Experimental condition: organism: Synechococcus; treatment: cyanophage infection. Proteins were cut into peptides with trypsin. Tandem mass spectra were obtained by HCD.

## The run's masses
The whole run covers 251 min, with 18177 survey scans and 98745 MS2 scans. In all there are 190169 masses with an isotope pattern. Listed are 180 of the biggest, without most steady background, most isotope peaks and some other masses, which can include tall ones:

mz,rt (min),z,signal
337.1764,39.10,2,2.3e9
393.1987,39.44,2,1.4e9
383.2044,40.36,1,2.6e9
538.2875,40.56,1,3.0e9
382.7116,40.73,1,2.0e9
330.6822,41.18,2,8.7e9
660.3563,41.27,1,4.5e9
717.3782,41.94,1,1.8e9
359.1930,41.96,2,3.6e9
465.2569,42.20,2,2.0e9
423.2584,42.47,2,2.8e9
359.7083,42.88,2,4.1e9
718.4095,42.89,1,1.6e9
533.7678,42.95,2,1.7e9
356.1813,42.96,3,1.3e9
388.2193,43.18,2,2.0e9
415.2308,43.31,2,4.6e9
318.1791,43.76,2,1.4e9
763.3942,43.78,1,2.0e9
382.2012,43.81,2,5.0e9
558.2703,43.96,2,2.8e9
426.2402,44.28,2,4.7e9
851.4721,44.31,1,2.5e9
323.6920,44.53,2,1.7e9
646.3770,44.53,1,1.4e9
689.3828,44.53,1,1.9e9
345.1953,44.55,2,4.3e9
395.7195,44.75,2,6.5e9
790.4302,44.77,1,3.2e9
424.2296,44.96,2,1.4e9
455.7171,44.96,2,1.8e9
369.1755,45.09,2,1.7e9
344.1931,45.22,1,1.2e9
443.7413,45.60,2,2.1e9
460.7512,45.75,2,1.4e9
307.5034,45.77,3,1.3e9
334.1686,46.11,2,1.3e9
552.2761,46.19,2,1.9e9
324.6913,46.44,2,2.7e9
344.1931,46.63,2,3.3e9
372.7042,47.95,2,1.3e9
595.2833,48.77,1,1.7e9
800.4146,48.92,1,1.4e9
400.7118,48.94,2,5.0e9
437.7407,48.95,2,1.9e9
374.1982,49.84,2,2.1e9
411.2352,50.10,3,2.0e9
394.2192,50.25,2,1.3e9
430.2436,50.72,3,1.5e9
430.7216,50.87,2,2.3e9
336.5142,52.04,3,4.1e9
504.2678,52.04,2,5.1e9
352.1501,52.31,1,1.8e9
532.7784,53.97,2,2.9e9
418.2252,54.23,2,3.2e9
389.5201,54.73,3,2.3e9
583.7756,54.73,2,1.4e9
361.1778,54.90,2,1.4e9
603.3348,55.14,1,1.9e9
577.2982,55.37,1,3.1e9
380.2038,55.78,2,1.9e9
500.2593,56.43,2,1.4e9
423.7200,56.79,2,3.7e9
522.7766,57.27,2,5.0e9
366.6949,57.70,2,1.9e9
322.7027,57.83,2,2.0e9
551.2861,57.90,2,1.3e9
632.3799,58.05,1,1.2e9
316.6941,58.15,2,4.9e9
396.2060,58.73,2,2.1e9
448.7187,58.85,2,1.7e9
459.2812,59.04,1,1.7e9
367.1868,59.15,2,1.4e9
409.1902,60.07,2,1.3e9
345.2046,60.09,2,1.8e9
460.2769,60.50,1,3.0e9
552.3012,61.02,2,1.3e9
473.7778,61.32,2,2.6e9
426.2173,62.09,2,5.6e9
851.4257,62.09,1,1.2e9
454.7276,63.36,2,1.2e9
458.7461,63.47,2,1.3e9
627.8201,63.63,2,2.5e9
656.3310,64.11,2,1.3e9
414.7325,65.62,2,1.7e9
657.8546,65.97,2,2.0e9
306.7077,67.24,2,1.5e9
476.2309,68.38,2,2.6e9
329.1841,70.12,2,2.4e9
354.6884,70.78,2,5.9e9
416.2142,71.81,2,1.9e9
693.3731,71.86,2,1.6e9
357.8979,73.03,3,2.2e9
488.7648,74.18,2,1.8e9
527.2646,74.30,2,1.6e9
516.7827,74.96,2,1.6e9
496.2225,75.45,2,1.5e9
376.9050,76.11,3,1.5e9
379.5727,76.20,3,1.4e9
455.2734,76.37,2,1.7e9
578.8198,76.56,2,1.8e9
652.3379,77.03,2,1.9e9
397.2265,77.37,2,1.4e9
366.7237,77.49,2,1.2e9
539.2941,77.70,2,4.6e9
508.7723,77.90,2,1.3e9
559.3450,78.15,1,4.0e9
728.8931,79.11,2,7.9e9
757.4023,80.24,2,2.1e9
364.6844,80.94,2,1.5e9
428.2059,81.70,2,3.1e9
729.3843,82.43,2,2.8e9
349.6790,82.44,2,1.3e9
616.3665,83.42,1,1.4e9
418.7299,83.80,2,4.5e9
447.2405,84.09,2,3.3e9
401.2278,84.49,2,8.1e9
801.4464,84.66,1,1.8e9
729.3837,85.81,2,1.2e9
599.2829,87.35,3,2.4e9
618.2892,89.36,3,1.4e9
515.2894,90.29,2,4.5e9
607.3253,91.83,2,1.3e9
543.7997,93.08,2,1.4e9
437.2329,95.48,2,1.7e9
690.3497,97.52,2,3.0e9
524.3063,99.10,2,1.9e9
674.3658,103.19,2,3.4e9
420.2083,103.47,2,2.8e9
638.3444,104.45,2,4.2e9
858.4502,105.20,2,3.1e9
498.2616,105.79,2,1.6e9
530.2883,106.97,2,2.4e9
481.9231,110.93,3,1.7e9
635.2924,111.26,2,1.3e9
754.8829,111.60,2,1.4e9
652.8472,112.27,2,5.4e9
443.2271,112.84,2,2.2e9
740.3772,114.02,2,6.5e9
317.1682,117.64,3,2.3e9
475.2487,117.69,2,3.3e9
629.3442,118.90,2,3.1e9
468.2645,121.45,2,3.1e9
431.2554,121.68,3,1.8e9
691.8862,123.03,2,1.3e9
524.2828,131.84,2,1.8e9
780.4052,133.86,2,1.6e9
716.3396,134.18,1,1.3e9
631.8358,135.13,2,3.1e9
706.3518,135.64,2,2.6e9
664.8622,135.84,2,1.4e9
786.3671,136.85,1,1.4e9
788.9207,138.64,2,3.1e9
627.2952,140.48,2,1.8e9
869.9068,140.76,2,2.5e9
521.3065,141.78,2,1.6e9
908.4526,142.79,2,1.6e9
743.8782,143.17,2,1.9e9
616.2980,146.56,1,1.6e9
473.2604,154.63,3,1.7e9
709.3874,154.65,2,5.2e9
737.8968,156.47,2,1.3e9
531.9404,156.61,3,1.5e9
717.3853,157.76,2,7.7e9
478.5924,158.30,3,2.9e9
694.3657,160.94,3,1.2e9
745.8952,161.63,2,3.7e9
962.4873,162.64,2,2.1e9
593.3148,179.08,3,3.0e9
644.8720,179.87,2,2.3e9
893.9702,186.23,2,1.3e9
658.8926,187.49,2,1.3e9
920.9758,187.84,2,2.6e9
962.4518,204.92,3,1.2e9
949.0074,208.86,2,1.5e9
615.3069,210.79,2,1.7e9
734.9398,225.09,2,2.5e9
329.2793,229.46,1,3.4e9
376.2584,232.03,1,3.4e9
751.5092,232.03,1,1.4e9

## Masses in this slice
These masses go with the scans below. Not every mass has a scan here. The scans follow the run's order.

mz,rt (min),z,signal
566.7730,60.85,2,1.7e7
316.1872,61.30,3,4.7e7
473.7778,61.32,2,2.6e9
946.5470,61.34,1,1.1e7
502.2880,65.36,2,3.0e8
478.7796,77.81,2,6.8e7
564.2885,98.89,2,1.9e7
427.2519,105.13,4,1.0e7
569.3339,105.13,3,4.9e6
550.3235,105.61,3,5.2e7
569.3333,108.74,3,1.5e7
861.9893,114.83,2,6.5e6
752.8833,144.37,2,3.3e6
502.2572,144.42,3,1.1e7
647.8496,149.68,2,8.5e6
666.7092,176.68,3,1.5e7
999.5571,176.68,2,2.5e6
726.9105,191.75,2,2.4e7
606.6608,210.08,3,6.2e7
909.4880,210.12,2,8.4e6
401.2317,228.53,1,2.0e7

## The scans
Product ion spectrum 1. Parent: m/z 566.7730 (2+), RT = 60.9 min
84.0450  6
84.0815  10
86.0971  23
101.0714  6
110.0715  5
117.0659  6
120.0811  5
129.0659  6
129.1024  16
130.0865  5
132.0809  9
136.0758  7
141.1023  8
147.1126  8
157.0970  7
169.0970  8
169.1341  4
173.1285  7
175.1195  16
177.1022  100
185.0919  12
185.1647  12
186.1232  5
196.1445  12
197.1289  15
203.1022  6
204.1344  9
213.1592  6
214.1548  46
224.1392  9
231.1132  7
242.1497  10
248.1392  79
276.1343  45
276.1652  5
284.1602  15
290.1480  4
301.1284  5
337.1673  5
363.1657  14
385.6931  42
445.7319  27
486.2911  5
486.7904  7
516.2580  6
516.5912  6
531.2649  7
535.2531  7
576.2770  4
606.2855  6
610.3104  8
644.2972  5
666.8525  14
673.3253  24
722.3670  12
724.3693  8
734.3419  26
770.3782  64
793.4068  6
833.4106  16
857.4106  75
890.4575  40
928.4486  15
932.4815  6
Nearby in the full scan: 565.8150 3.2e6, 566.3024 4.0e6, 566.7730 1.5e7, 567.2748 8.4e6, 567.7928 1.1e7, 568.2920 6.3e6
Rank 1: [+57.0215]-FASPPSQGER - 0.80; else something else - 0.20
Interpreted peaks: 84.05 -> imm(E-H2O), 101.07 -> imm(Q), 120.08 -> imm(F), 157.10 -> internal SP-CO, 175.12 -> y1, 177.10 -> a1, 185.09 -> internal SP, 248.14 -> a2, 276.13 -> b2, 337.17 -> y6^2+, 363.17 -> b3, 385.69 -> y7^2+, 576.28 -> y5, 644.30 -> b6, 673.33 -> y6, 770.38 -> y7, 857.41 -> y8, 928.45 -> y9

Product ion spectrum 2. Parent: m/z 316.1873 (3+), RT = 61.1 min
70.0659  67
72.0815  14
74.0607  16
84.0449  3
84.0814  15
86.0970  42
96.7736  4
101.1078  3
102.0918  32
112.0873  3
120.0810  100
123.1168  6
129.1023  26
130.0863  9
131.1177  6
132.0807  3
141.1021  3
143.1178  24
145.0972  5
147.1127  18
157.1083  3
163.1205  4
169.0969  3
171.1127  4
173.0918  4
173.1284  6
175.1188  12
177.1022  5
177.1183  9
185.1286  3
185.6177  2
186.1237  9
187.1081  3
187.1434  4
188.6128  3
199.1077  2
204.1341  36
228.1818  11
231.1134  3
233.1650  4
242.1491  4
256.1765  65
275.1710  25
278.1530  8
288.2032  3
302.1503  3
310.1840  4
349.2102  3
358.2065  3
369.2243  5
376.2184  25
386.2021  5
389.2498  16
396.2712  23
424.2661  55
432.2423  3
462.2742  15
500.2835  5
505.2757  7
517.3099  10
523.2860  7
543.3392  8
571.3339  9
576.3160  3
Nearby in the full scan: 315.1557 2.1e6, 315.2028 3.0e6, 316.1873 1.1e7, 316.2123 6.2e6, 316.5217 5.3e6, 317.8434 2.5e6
Rank 1: RVPAFTAGK - 0.99
Interpreted peaks: 70.07 -> imm(P), 72.08 -> imm(V), 74.06 -> y1^2+, 84.08 -> imm(K-NH3), 101.11 -> imm(K), 112.09 -> imm(R-NH3), 120.08 -> b2-NH3^2+, 129.10 -> y1-H2O, 130.09 -> y1-NH3, 141.10 -> internal PA-CO, 145.10 -> internal TA-CO, 147.11 -> y1, 169.10 -> internal PA, 173.09 -> internal TA, 177.12 -> b3^2+, 186.12 -> y2-H2O, 187.11 -> y2-NH3, 188.61 -> y4^2+, 204.13 -> y2, 228.18 -> a2, 256.18 -> b2, 275.17 -> y3, 310.18 -> p-H2O^3+, 358.21 -> y4-H2O, 376.22 -> y4, 396.27 -> a4, 424.27 -> b4, 505.28 -> y5-H2O, 523.29 -> y5, 543.34 -> a5, 571.33 -> b5, 576.32 -> y6-H2O

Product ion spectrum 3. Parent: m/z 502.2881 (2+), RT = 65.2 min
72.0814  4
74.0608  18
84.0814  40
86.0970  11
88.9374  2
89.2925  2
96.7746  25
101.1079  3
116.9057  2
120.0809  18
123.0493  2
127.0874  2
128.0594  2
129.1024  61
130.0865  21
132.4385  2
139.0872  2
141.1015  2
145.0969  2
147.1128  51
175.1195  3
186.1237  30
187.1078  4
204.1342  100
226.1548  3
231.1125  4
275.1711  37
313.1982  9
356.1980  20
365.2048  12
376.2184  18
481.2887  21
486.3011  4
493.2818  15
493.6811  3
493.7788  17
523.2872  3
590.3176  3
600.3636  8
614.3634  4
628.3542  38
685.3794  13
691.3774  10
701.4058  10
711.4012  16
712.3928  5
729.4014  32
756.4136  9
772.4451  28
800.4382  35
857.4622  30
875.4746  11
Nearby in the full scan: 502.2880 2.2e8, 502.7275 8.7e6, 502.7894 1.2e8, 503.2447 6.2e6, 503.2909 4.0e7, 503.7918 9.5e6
Compared with scan 2, the neutral mass is about 57.02 Da heavier. Recurring here: scan 2's y1, y2, y3, y4 and y5. Shifted by that mass: that scan's b2 to 313.20, b4 to 481.29, b5 to 628.35.
Rank 1: [+57.0215]-RVPAFTAGK - 0.75; else something else - 0.25
Interpreted peaks: 72.08 -> imm(V), 74.06 -> imm(T), 84.08 -> imm(K-NH3), 101.11 -> imm(K), 120.08 -> imm(F), 129.10 -> y1-H2O, 130.09 -> y1-NH3, 147.11 -> y1, 186.12 -> y2-H2O, 187.11 -> y2-NH3, 204.13 -> y2, 275.17 -> y3, 313.20 -> b2, 356.20 -> b6-H2O^2+, 365.20 -> b6^2+, 376.22 -> y4, 481.29 -> b4, 493.28 -> p-H2O^2+, 493.78 -> p-NH3^2+, 523.29 -> y5, 600.36 -> a5, 628.35 -> b5, 691.38 -> y7, 701.41 -> a6, 729.40 -> b6, 772.45 -> a7, 800.44 -> b7, 857.46 -> b8

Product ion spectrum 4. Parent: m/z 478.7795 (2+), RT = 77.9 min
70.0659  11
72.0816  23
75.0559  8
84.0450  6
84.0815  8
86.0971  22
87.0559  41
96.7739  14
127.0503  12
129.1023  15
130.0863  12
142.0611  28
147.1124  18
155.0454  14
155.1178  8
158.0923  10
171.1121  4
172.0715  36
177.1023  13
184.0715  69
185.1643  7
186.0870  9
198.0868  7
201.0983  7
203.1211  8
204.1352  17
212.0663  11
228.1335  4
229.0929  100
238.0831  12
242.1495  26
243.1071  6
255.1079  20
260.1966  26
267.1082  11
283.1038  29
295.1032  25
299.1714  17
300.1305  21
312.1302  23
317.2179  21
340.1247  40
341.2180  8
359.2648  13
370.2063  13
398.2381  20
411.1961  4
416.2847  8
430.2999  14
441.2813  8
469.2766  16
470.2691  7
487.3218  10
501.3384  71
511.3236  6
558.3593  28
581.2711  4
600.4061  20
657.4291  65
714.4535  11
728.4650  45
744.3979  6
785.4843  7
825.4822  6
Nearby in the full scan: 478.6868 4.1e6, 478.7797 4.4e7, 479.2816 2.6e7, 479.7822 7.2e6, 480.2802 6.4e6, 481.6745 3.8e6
Rank 1: [+57.0215]-GNAGVAAVIK - 0.65; else something else - 0.35
Interpreted peaks: 72.08 -> imm(V), 84.08 -> imm(K-NH3), 86.10 -> imm(L/I), 87.06 -> a1, 129.10 -> y1-H2O, 130.09 -> y1-NH3, 147.11 -> y1, 158.09 -> internal NA-CO, 171.11 -> internal VA, 186.09 -> internal NA, 201.10 -> a2, 212.07 -> b2-NH3, 228.13 -> internal AGV, 229.09 -> b2, 242.15 -> internal VAA, 243.11 -> internal NAG, 260.20 -> y2, 283.10 -> b3-NH3, 299.17 -> internal AGVA, 300.13 -> b3, 340.12 -> b4-NH3, 341.22 -> internal VAAV, 359.26 -> y3, 430.30 -> y4, 470.27 -> p-NH3^2+, 501.34 -> y5, 581.27 -> b7-NH3, 600.41 -> y6, 657.43 -> y7, 728.47 -> y8, 825.48 -> y9-NH3

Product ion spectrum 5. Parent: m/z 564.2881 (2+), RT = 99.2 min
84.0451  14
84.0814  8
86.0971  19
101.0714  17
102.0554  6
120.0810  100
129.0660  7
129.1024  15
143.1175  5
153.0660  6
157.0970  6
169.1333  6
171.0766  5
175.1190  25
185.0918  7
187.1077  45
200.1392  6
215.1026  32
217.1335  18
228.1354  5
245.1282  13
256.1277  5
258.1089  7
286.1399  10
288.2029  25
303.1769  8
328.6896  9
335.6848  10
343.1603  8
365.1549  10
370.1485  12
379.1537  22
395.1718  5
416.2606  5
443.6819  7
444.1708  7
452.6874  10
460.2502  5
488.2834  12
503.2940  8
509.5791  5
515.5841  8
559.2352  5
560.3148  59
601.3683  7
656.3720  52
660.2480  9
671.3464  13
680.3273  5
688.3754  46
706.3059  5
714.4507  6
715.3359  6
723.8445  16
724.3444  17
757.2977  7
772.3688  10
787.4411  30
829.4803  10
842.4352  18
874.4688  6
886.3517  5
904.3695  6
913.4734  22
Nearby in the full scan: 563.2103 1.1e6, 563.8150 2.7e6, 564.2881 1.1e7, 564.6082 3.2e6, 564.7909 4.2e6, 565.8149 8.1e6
Rank 1: DVAGEPVGDLR - 0.99
Interpreted peaks: 84.05 -> imm(E-H2O), 86.10 -> imm(L/I), 102.06 -> imm(E), 175.12 -> y1, 187.11 -> a2, 215.10 -> b2, 228.14 -> internal VAG, 258.11 -> internal AGE, 286.14 -> b3, 288.20 -> y2, 328.69 -> y6^2+, 343.16 -> b4, 460.25 -> y4, 656.37 -> y6, 842.44 -> y8, 913.47 -> y9

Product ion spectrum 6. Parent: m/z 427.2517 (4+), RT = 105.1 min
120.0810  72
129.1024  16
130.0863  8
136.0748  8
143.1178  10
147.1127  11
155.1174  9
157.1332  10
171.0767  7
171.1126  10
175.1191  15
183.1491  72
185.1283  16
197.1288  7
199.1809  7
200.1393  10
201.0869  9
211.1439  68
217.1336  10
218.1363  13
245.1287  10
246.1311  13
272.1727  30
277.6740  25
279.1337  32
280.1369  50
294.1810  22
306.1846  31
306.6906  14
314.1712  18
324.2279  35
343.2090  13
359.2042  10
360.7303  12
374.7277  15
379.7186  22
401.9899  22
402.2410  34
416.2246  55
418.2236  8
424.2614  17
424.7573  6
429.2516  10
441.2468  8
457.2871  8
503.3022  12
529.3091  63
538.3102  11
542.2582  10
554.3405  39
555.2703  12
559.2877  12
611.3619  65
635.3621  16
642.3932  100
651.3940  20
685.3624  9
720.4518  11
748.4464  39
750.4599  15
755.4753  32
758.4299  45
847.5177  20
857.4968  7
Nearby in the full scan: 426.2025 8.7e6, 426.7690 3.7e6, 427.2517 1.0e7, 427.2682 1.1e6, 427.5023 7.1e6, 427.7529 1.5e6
Rank 1: TPLRPGGGIVFGPK[+57.0215]PR - 0.90
Interpreted peaks: 120.08 -> imm(F), 171.11 -> a2, 175.12 -> y1, 272.17 -> y2, 277.67 -> y4^2+, 294.18 -> b3-H2O, 306.18 -> y5^2+, 343.21 -> y9^3+, 379.72 -> y6^2+, 401.99 -> y15^4+, 402.24 -> y15^4+ isotope, 429.25 -> y7^2+, 457.29 -> y3, 503.30 -> y14^3+, 554.34 -> y4, 611.36 -> y5, 758.43 -> y6, 857.50 -> y7

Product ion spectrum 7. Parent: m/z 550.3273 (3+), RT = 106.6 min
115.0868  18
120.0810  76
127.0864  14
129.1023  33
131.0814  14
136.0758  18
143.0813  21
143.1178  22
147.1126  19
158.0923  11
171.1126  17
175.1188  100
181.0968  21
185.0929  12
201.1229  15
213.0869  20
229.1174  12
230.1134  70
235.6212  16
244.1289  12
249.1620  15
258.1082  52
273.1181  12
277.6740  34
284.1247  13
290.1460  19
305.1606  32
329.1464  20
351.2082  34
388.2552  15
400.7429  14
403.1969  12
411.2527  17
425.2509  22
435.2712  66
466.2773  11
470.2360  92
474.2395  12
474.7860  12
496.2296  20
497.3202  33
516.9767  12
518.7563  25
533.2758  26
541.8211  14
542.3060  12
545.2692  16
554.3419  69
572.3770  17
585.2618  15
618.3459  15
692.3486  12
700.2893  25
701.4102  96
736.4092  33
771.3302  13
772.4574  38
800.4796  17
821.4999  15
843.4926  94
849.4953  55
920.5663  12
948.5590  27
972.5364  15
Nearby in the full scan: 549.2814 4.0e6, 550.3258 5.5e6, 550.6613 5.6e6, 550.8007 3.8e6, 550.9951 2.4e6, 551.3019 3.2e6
Relative to scan 6, the neutral mass is about 57.02 Da lighter. The peaks in common include that scan's y1. Shifted by that mass, divided by the ion's charge: that scan's y4 to 497.32, y4^2+ to 249.16, y5 to 554.34, y5^2+ to 277.67, y6 to 701.41.
Rank 1: TPLRPGGGIVFGPKPR - 0.90
Interpreted peaks: 120.08 -> imm(F), 158.09 -> y1-NH3, 171.11 -> a2, 175.12 -> y1, 181.10 -> b2-H2O, 249.16 -> y4^2+, 277.67 -> y5^2+, 351.21 -> y6^2+, 400.74 -> y7^2+, 425.25 -> b9^2+, 474.79 -> b10^2+, 497.32 -> y4, 554.34 -> y5, 701.41 -> y6, 736.41 -> b8, 800.48 -> y7, 821.50 -> a9, 849.50 -> b9, 920.57 -> a10, 948.56 -> b10

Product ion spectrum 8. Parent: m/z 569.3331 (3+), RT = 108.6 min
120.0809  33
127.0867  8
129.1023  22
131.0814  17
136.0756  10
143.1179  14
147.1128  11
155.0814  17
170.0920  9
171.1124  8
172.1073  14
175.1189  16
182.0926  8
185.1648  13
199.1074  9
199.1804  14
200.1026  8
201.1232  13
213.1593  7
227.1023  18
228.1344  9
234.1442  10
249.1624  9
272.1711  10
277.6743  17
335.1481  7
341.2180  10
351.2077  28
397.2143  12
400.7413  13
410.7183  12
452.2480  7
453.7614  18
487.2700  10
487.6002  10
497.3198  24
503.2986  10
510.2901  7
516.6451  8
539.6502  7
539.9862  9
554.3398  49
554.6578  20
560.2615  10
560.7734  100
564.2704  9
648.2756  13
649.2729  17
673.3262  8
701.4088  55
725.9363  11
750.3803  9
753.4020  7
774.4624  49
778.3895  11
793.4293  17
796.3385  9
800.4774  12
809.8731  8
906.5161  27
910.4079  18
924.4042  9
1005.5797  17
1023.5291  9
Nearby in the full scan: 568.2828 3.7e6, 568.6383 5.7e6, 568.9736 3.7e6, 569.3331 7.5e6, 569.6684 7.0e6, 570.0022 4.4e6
Relative to scan 7, this peptide measures about 57.02 Da heavier. Shared peaks include scan 7's y4, y4^2+, y5, y5^2+, y6, y6^2+, y7 and y7^2+. Moved by the same mass, divided by the ion's charge: scan 7's b8 to 793.43, b9 to 906.52, b9^2+ to 453.76, b10 to 1005.58, b10^2+ to 503.30.
Rank 1: [+57.0215]-TPLRPGGGIVFGPKPR - 0.80; else something else - 0.20
Interpreted peaks: 120.08 -> imm(F), 127.09 -> internal PG-CO, 131.08 -> a1, 143.12 -> internal GI-CO, 155.08 -> internal PG, 171.11 -> internal GI, 175.12 -> y1, 185.16 -> internal IV-CO, 213.16 -> internal IV, 228.13 -> a2, 249.16 -> y4^2+, 272.17 -> y2, 277.67 -> y5^2+, 341.22 -> a3, 351.21 -> y6^2+, 400.74 -> y7^2+, 453.76 -> b9^2+, 497.32 -> y4, 503.30 -> b10^2+, 516.65 -> y15^3+, 554.34 -> y5, 701.41 -> y6, 725.94 -> y14^2+, 774.46 -> y15^2+, 793.43 -> b8, 800.48 -> y7, 906.52 -> b9, 1005.58 -> b10

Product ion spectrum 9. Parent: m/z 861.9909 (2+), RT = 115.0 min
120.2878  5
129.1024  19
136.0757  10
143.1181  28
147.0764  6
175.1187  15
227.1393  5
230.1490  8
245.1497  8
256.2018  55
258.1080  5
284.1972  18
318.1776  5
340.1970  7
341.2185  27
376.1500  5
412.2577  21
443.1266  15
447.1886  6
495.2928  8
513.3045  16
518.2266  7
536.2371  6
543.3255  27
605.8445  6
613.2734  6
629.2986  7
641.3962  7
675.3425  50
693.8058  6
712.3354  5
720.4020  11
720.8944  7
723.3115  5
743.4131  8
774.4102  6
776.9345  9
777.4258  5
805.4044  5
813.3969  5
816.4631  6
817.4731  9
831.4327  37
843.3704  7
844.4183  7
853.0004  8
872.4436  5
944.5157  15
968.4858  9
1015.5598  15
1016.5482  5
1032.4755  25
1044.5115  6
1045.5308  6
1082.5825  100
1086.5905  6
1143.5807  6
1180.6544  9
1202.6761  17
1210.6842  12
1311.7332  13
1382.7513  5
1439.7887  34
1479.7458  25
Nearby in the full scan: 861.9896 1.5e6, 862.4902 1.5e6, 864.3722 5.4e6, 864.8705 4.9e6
Rank 1: [+57.0215]-LIGATKPLEAEPGTIR - 0.70; else something else - 0.30
Interpreted peaks: 143.12 -> a1, 175.12 -> y1, 230.15 -> internal TK, 256.20 -> a2, 284.20 -> b2, 341.22 -> b3, 412.26 -> b4, 495.29 -> b5-H2O, 513.30 -> b5, 543.33 -> y5, 605.84 -> y11^2+, 641.40 -> b6, 720.40 -> y14^2+, 743.41 -> y7, 776.93 -> y15^2+, 853.00 -> p-H2O^2+, 872.44 -> y8, 968.49 -> y9-NH3, 1082.58 -> y10, 1180.65 -> b11, 1210.68 -> y11, 1311.73 -> y12, 1382.75 -> y13, 1439.79 -> y14

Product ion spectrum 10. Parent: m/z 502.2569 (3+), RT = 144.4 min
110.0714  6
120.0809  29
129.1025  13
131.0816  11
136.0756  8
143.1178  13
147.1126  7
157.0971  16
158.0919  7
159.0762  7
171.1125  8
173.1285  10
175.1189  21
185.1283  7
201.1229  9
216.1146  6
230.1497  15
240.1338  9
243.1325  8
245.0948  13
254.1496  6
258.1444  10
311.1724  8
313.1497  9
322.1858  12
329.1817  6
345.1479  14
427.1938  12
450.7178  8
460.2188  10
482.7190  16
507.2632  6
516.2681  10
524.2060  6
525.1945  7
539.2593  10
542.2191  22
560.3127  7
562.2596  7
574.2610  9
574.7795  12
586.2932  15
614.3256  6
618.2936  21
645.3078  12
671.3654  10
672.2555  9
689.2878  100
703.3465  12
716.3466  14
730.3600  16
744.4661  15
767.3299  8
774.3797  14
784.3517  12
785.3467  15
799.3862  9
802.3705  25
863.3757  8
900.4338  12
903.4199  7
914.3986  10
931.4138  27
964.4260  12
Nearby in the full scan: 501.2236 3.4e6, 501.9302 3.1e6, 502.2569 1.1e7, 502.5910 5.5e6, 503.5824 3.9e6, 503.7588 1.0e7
Rank 1: VGLSALTM[+15.9949]AEH[+57.0215]FR - 0.90
Interpreted peaks: 110.07 -> imm(H), 120.08 -> imm(F), 129.10 -> a2, 157.10 -> b2, 158.09 -> y1-NH3, 175.12 -> y1, 240.13 -> internal GLS-H2O, 258.14 -> internal GLS, 322.19 -> y2, 329.18 -> internal GLSA, 450.72 -> y7-CH4SO^2+, 482.72 -> y7^2+, 507.26 -> y8-CH4SO^2+, 516.27 -> y3, 539.26 -> y8^2+, 574.78 -> y9^2+, 586.29 -> y10-CH4SO^2+, 618.29 -> y10^2+, 645.31 -> y4, 703.35 -> y12^2+, 716.35 -> y5, 799.39 -> y6-CH4SO, 863.38 -> y6, 900.43 -> y7-CH4SO, 964.43 -> y7

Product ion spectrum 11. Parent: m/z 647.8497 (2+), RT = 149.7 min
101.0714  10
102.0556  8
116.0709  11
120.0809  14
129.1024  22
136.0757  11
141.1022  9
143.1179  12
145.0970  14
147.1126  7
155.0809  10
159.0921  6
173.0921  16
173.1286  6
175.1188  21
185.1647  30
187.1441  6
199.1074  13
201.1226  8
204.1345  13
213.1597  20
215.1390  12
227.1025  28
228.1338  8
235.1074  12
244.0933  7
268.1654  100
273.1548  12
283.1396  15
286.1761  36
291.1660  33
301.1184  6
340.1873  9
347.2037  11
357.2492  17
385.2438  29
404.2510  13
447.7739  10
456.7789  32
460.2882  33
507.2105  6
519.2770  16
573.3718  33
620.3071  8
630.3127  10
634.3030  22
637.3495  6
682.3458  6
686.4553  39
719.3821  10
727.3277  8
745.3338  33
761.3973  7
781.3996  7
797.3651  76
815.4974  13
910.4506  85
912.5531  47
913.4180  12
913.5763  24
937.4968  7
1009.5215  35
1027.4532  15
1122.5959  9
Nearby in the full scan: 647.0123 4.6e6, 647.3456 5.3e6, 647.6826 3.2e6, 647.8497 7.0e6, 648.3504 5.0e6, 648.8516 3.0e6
Rank 1: no peptide assigned

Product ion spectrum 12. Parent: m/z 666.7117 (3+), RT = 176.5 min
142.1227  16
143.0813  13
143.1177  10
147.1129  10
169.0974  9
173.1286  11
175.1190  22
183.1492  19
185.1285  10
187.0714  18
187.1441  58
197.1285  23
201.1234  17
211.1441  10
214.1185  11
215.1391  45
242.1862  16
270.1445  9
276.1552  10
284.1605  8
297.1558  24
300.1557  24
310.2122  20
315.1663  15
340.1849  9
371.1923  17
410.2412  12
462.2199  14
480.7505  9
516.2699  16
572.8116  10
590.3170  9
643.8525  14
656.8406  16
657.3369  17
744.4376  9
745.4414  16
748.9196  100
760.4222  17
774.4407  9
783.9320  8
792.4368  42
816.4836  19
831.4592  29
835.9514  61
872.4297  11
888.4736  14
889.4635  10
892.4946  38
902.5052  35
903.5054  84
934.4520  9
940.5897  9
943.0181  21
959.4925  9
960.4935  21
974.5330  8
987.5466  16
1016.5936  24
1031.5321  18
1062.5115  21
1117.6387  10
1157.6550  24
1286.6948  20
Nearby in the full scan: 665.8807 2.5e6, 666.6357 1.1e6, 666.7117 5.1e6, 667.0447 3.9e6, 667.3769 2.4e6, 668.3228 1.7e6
Rank 1: ITISSPIEGLNLGLKGEEK - 0.99
Interpreted peaks: 147.11 -> y1, 173.13 -> internal IS-CO, 183.15 -> internal PI-CO, 187.07 -> internal EG, 187.14 -> a2, 197.13 -> b2-H2O, 201.12 -> internal IS, 211.14 -> internal PI, 215.14 -> b2, 242.19 -> internal LK, 276.16 -> y2, 297.16 -> internal KGE-H2O, 300.16 -> internal IEG, 310.21 -> b3-H2O, 315.17 -> internal KGE, 340.18 -> internal PIE, 462.22 -> y4, 590.32 -> y5, 643.85 -> y12^2+, 748.92 -> y14^2+, 760.42 -> y7, 792.44 -> y15^2+, 835.95 -> y16^2+, 892.49 -> y17^2+, 943.02 -> y18^2+, 987.55 -> y9, 1157.66 -> y11, 1286.69 -> y12

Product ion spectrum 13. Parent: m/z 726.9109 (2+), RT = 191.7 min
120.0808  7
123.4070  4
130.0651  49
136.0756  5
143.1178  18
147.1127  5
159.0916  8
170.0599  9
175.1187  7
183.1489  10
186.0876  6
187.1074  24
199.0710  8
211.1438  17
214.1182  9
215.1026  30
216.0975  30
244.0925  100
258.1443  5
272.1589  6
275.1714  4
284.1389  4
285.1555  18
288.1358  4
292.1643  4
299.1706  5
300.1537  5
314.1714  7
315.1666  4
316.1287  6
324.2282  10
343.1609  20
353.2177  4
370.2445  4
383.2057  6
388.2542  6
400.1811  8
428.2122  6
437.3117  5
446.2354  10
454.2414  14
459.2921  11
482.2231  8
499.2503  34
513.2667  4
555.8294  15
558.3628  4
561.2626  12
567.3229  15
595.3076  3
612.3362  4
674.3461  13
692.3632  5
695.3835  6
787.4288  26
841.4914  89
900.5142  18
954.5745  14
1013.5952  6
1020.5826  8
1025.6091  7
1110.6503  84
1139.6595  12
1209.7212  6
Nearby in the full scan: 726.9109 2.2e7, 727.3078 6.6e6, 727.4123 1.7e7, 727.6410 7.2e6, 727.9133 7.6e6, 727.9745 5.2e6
Rank 1: DVVNAIPWVAIQK - 0.99
Interpreted peaks: 147.11 -> y1, 159.09 -> imm(W), 187.11 -> a2, 215.10 -> b2, 258.14 -> y2-NH3, 275.17 -> y2, 285.16 -> internal VNA, 299.17 -> internal NAI, 314.17 -> b3, 370.24 -> y3-H2O, 383.21 -> internal PWV, 388.25 -> y3, 428.21 -> b4, 454.24 -> internal PWVA, 459.29 -> y4, 482.22 -> b5-NH3, 499.25 -> b5, 558.36 -> y5, 595.31 -> b6-NH3, 612.34 -> b6, 692.36 -> b7-NH3, 695.38 -> internal PWVAIQ, 841.49 -> y7, 954.57 -> y8, 1025.61 -> y9, 1139.66 -> y10

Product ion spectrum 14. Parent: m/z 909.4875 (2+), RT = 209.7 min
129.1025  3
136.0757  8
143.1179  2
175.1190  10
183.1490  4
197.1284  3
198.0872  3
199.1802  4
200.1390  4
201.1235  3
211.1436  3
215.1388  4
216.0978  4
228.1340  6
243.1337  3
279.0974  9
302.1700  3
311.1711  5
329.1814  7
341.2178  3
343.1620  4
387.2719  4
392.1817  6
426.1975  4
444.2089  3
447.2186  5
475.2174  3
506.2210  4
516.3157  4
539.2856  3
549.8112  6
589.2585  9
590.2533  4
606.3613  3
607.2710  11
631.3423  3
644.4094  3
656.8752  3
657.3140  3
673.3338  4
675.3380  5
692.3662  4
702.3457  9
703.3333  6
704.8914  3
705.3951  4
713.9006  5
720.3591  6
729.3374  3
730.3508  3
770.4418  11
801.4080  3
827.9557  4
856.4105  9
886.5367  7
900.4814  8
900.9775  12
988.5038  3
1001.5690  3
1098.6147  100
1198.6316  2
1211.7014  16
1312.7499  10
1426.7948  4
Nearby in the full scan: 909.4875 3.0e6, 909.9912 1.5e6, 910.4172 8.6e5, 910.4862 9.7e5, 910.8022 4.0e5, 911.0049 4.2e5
Rank 1: YDLNTLPDELKELVR - 0.99
Interpreted peaks: 136.08 -> imm(Y), 175.12 -> y1, 183.15 -> internal LP-CO, 197.13 -> internal TL-H2O, 198.09 -> internal NT-H2O, 200.14 -> internal LN-CO, 211.14 -> internal LP, 215.14 -> internal TL, 216.10 -> internal NT, 228.13 -> internal LN, 243.13 -> internal EL, 279.10 -> b2, 311.17 -> internal LNT-H2O, 329.18 -> internal LNT, 343.16 -> internal DLN, 387.27 -> y3, 392.18 -> b3, 444.21 -> internal DLNT, 506.22 -> b4, 516.32 -> y4, 549.81 -> y9^2+, 589.26 -> b5-H2O, 590.25 -> b5-NH3, 606.36 -> y10^2+, 607.27 -> b5, 644.41 -> y5, 656.88 -> y11^2+, 692.37 -> a6, 702.35 -> b6-H2O, 703.33 -> b6-NH3, 704.89 -> y12-H2O^2+, 705.40 -> y12-H2O^2+ isotope, 713.90 -> y12^2+, 720.36 -> b6, 770.44 -> y13^2+, 827.96 -> y14^2+, 886.54 -> y7, 900.48 -> p-H2O^2+, 900.98 -> p-NH3^2+, 1001.57 -> y8, 1098.61 -> y9, 1211.70 -> y10, 1312.75 -> y11, 1426.79 -> y12

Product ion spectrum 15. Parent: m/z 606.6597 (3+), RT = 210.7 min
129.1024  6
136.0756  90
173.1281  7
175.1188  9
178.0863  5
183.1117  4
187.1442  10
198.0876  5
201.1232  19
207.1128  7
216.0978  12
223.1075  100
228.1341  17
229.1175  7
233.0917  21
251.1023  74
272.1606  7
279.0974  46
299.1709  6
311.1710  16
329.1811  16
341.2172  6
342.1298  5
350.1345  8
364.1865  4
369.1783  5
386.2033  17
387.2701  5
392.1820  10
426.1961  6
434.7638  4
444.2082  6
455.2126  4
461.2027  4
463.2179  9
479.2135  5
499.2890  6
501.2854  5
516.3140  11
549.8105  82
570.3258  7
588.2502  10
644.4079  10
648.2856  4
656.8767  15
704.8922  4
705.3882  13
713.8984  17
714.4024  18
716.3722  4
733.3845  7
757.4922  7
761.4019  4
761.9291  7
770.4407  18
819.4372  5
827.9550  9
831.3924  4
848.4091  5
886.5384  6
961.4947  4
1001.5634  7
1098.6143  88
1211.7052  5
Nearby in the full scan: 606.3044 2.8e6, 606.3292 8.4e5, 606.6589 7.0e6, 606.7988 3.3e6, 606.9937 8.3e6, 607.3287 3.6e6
Same neutral mass as scan 14, in a different charge state. Recurring here: scan 14's y8, y9, y9^2+, y10, y11^2+, y12^2+, y13^2+ and y14^2+.
Rank 1: YDLNTLPDELKELVR - 0.99
Interpreted peaks: 136.08 -> imm(Y), 175.12 -> y1, 198.09 -> internal NT-H2O, 201.12 -> internal DL-CO, 216.10 -> internal NT, 228.13 -> internal LN, 229.12 -> internal DL, 251.10 -> a2, 279.10 -> b2, 311.17 -> internal LNT-H2O, 329.18 -> internal LNT, 342.13 -> internal PDE, 364.19 -> a3, 387.27 -> y3, 392.18 -> b3, 434.76 -> y7-H2O^2+, 444.21 -> internal DLNT, 455.21 -> internal LPDE, 499.29 -> y4-NH3, 501.29 -> y8^2+, 516.31 -> y4, 549.81 -> y9^2+, 644.41 -> y5, 656.88 -> y11^2+, 704.89 -> y12-H2O^2+, 705.39 -> y12-NH3^2+, 713.90 -> y12^2+, 714.40 -> y12^2+ isotope, 757.49 -> y6, 761.93 -> y13-NH3^2+, 770.44 -> y13^2+, 819.44 -> y14-NH3^2+, 827.96 -> y14^2+, 886.54 -> y7, 1001.56 -> y8, 1098.61 -> y9, 1211.71 -> y10

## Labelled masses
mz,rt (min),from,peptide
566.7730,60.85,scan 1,[+57.0215]-FASPPSQGER (uncertain)
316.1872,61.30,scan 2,RVPAFTAGK
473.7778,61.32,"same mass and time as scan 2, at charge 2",RVPAFTAGK
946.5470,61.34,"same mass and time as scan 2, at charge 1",RVPAFTAGK
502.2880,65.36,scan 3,[+57.0215]-RVPAFTAGK (uncertain)
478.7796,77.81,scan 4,[+57.0215]-GNAGVAAVIK (uncertain)
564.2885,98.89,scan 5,DVAGEPVGDLR
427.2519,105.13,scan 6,TPLRPGGGIVFGPK[+57.0215]PR
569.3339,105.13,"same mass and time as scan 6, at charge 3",TPLRPGGGIVFGPK[+57.0215]PR
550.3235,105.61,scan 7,TPLRPGGGIVFGPKPR
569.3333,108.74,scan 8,[+57.0215]-TPLRPGGGIVFGPKPR (uncertain)
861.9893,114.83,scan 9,[+57.0215]-LIGATKPLEAEPGTIR (uncertain)
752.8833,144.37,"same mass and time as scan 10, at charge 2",VGLSALTM[+15.9949]AEH[+57.0215]FR
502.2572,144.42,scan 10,VGLSALTM[+15.9949]AEH[+57.0215]FR
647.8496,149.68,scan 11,no label
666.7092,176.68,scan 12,ITISSPIEGLNLGLKGEEK
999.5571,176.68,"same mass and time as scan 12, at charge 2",ITISSPIEGLNLGLKGEEK
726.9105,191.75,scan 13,DVVNAIPWVAIQK
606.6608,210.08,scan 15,YDLNTLPDELKELVR
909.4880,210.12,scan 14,YDLNTLPDELKELVR
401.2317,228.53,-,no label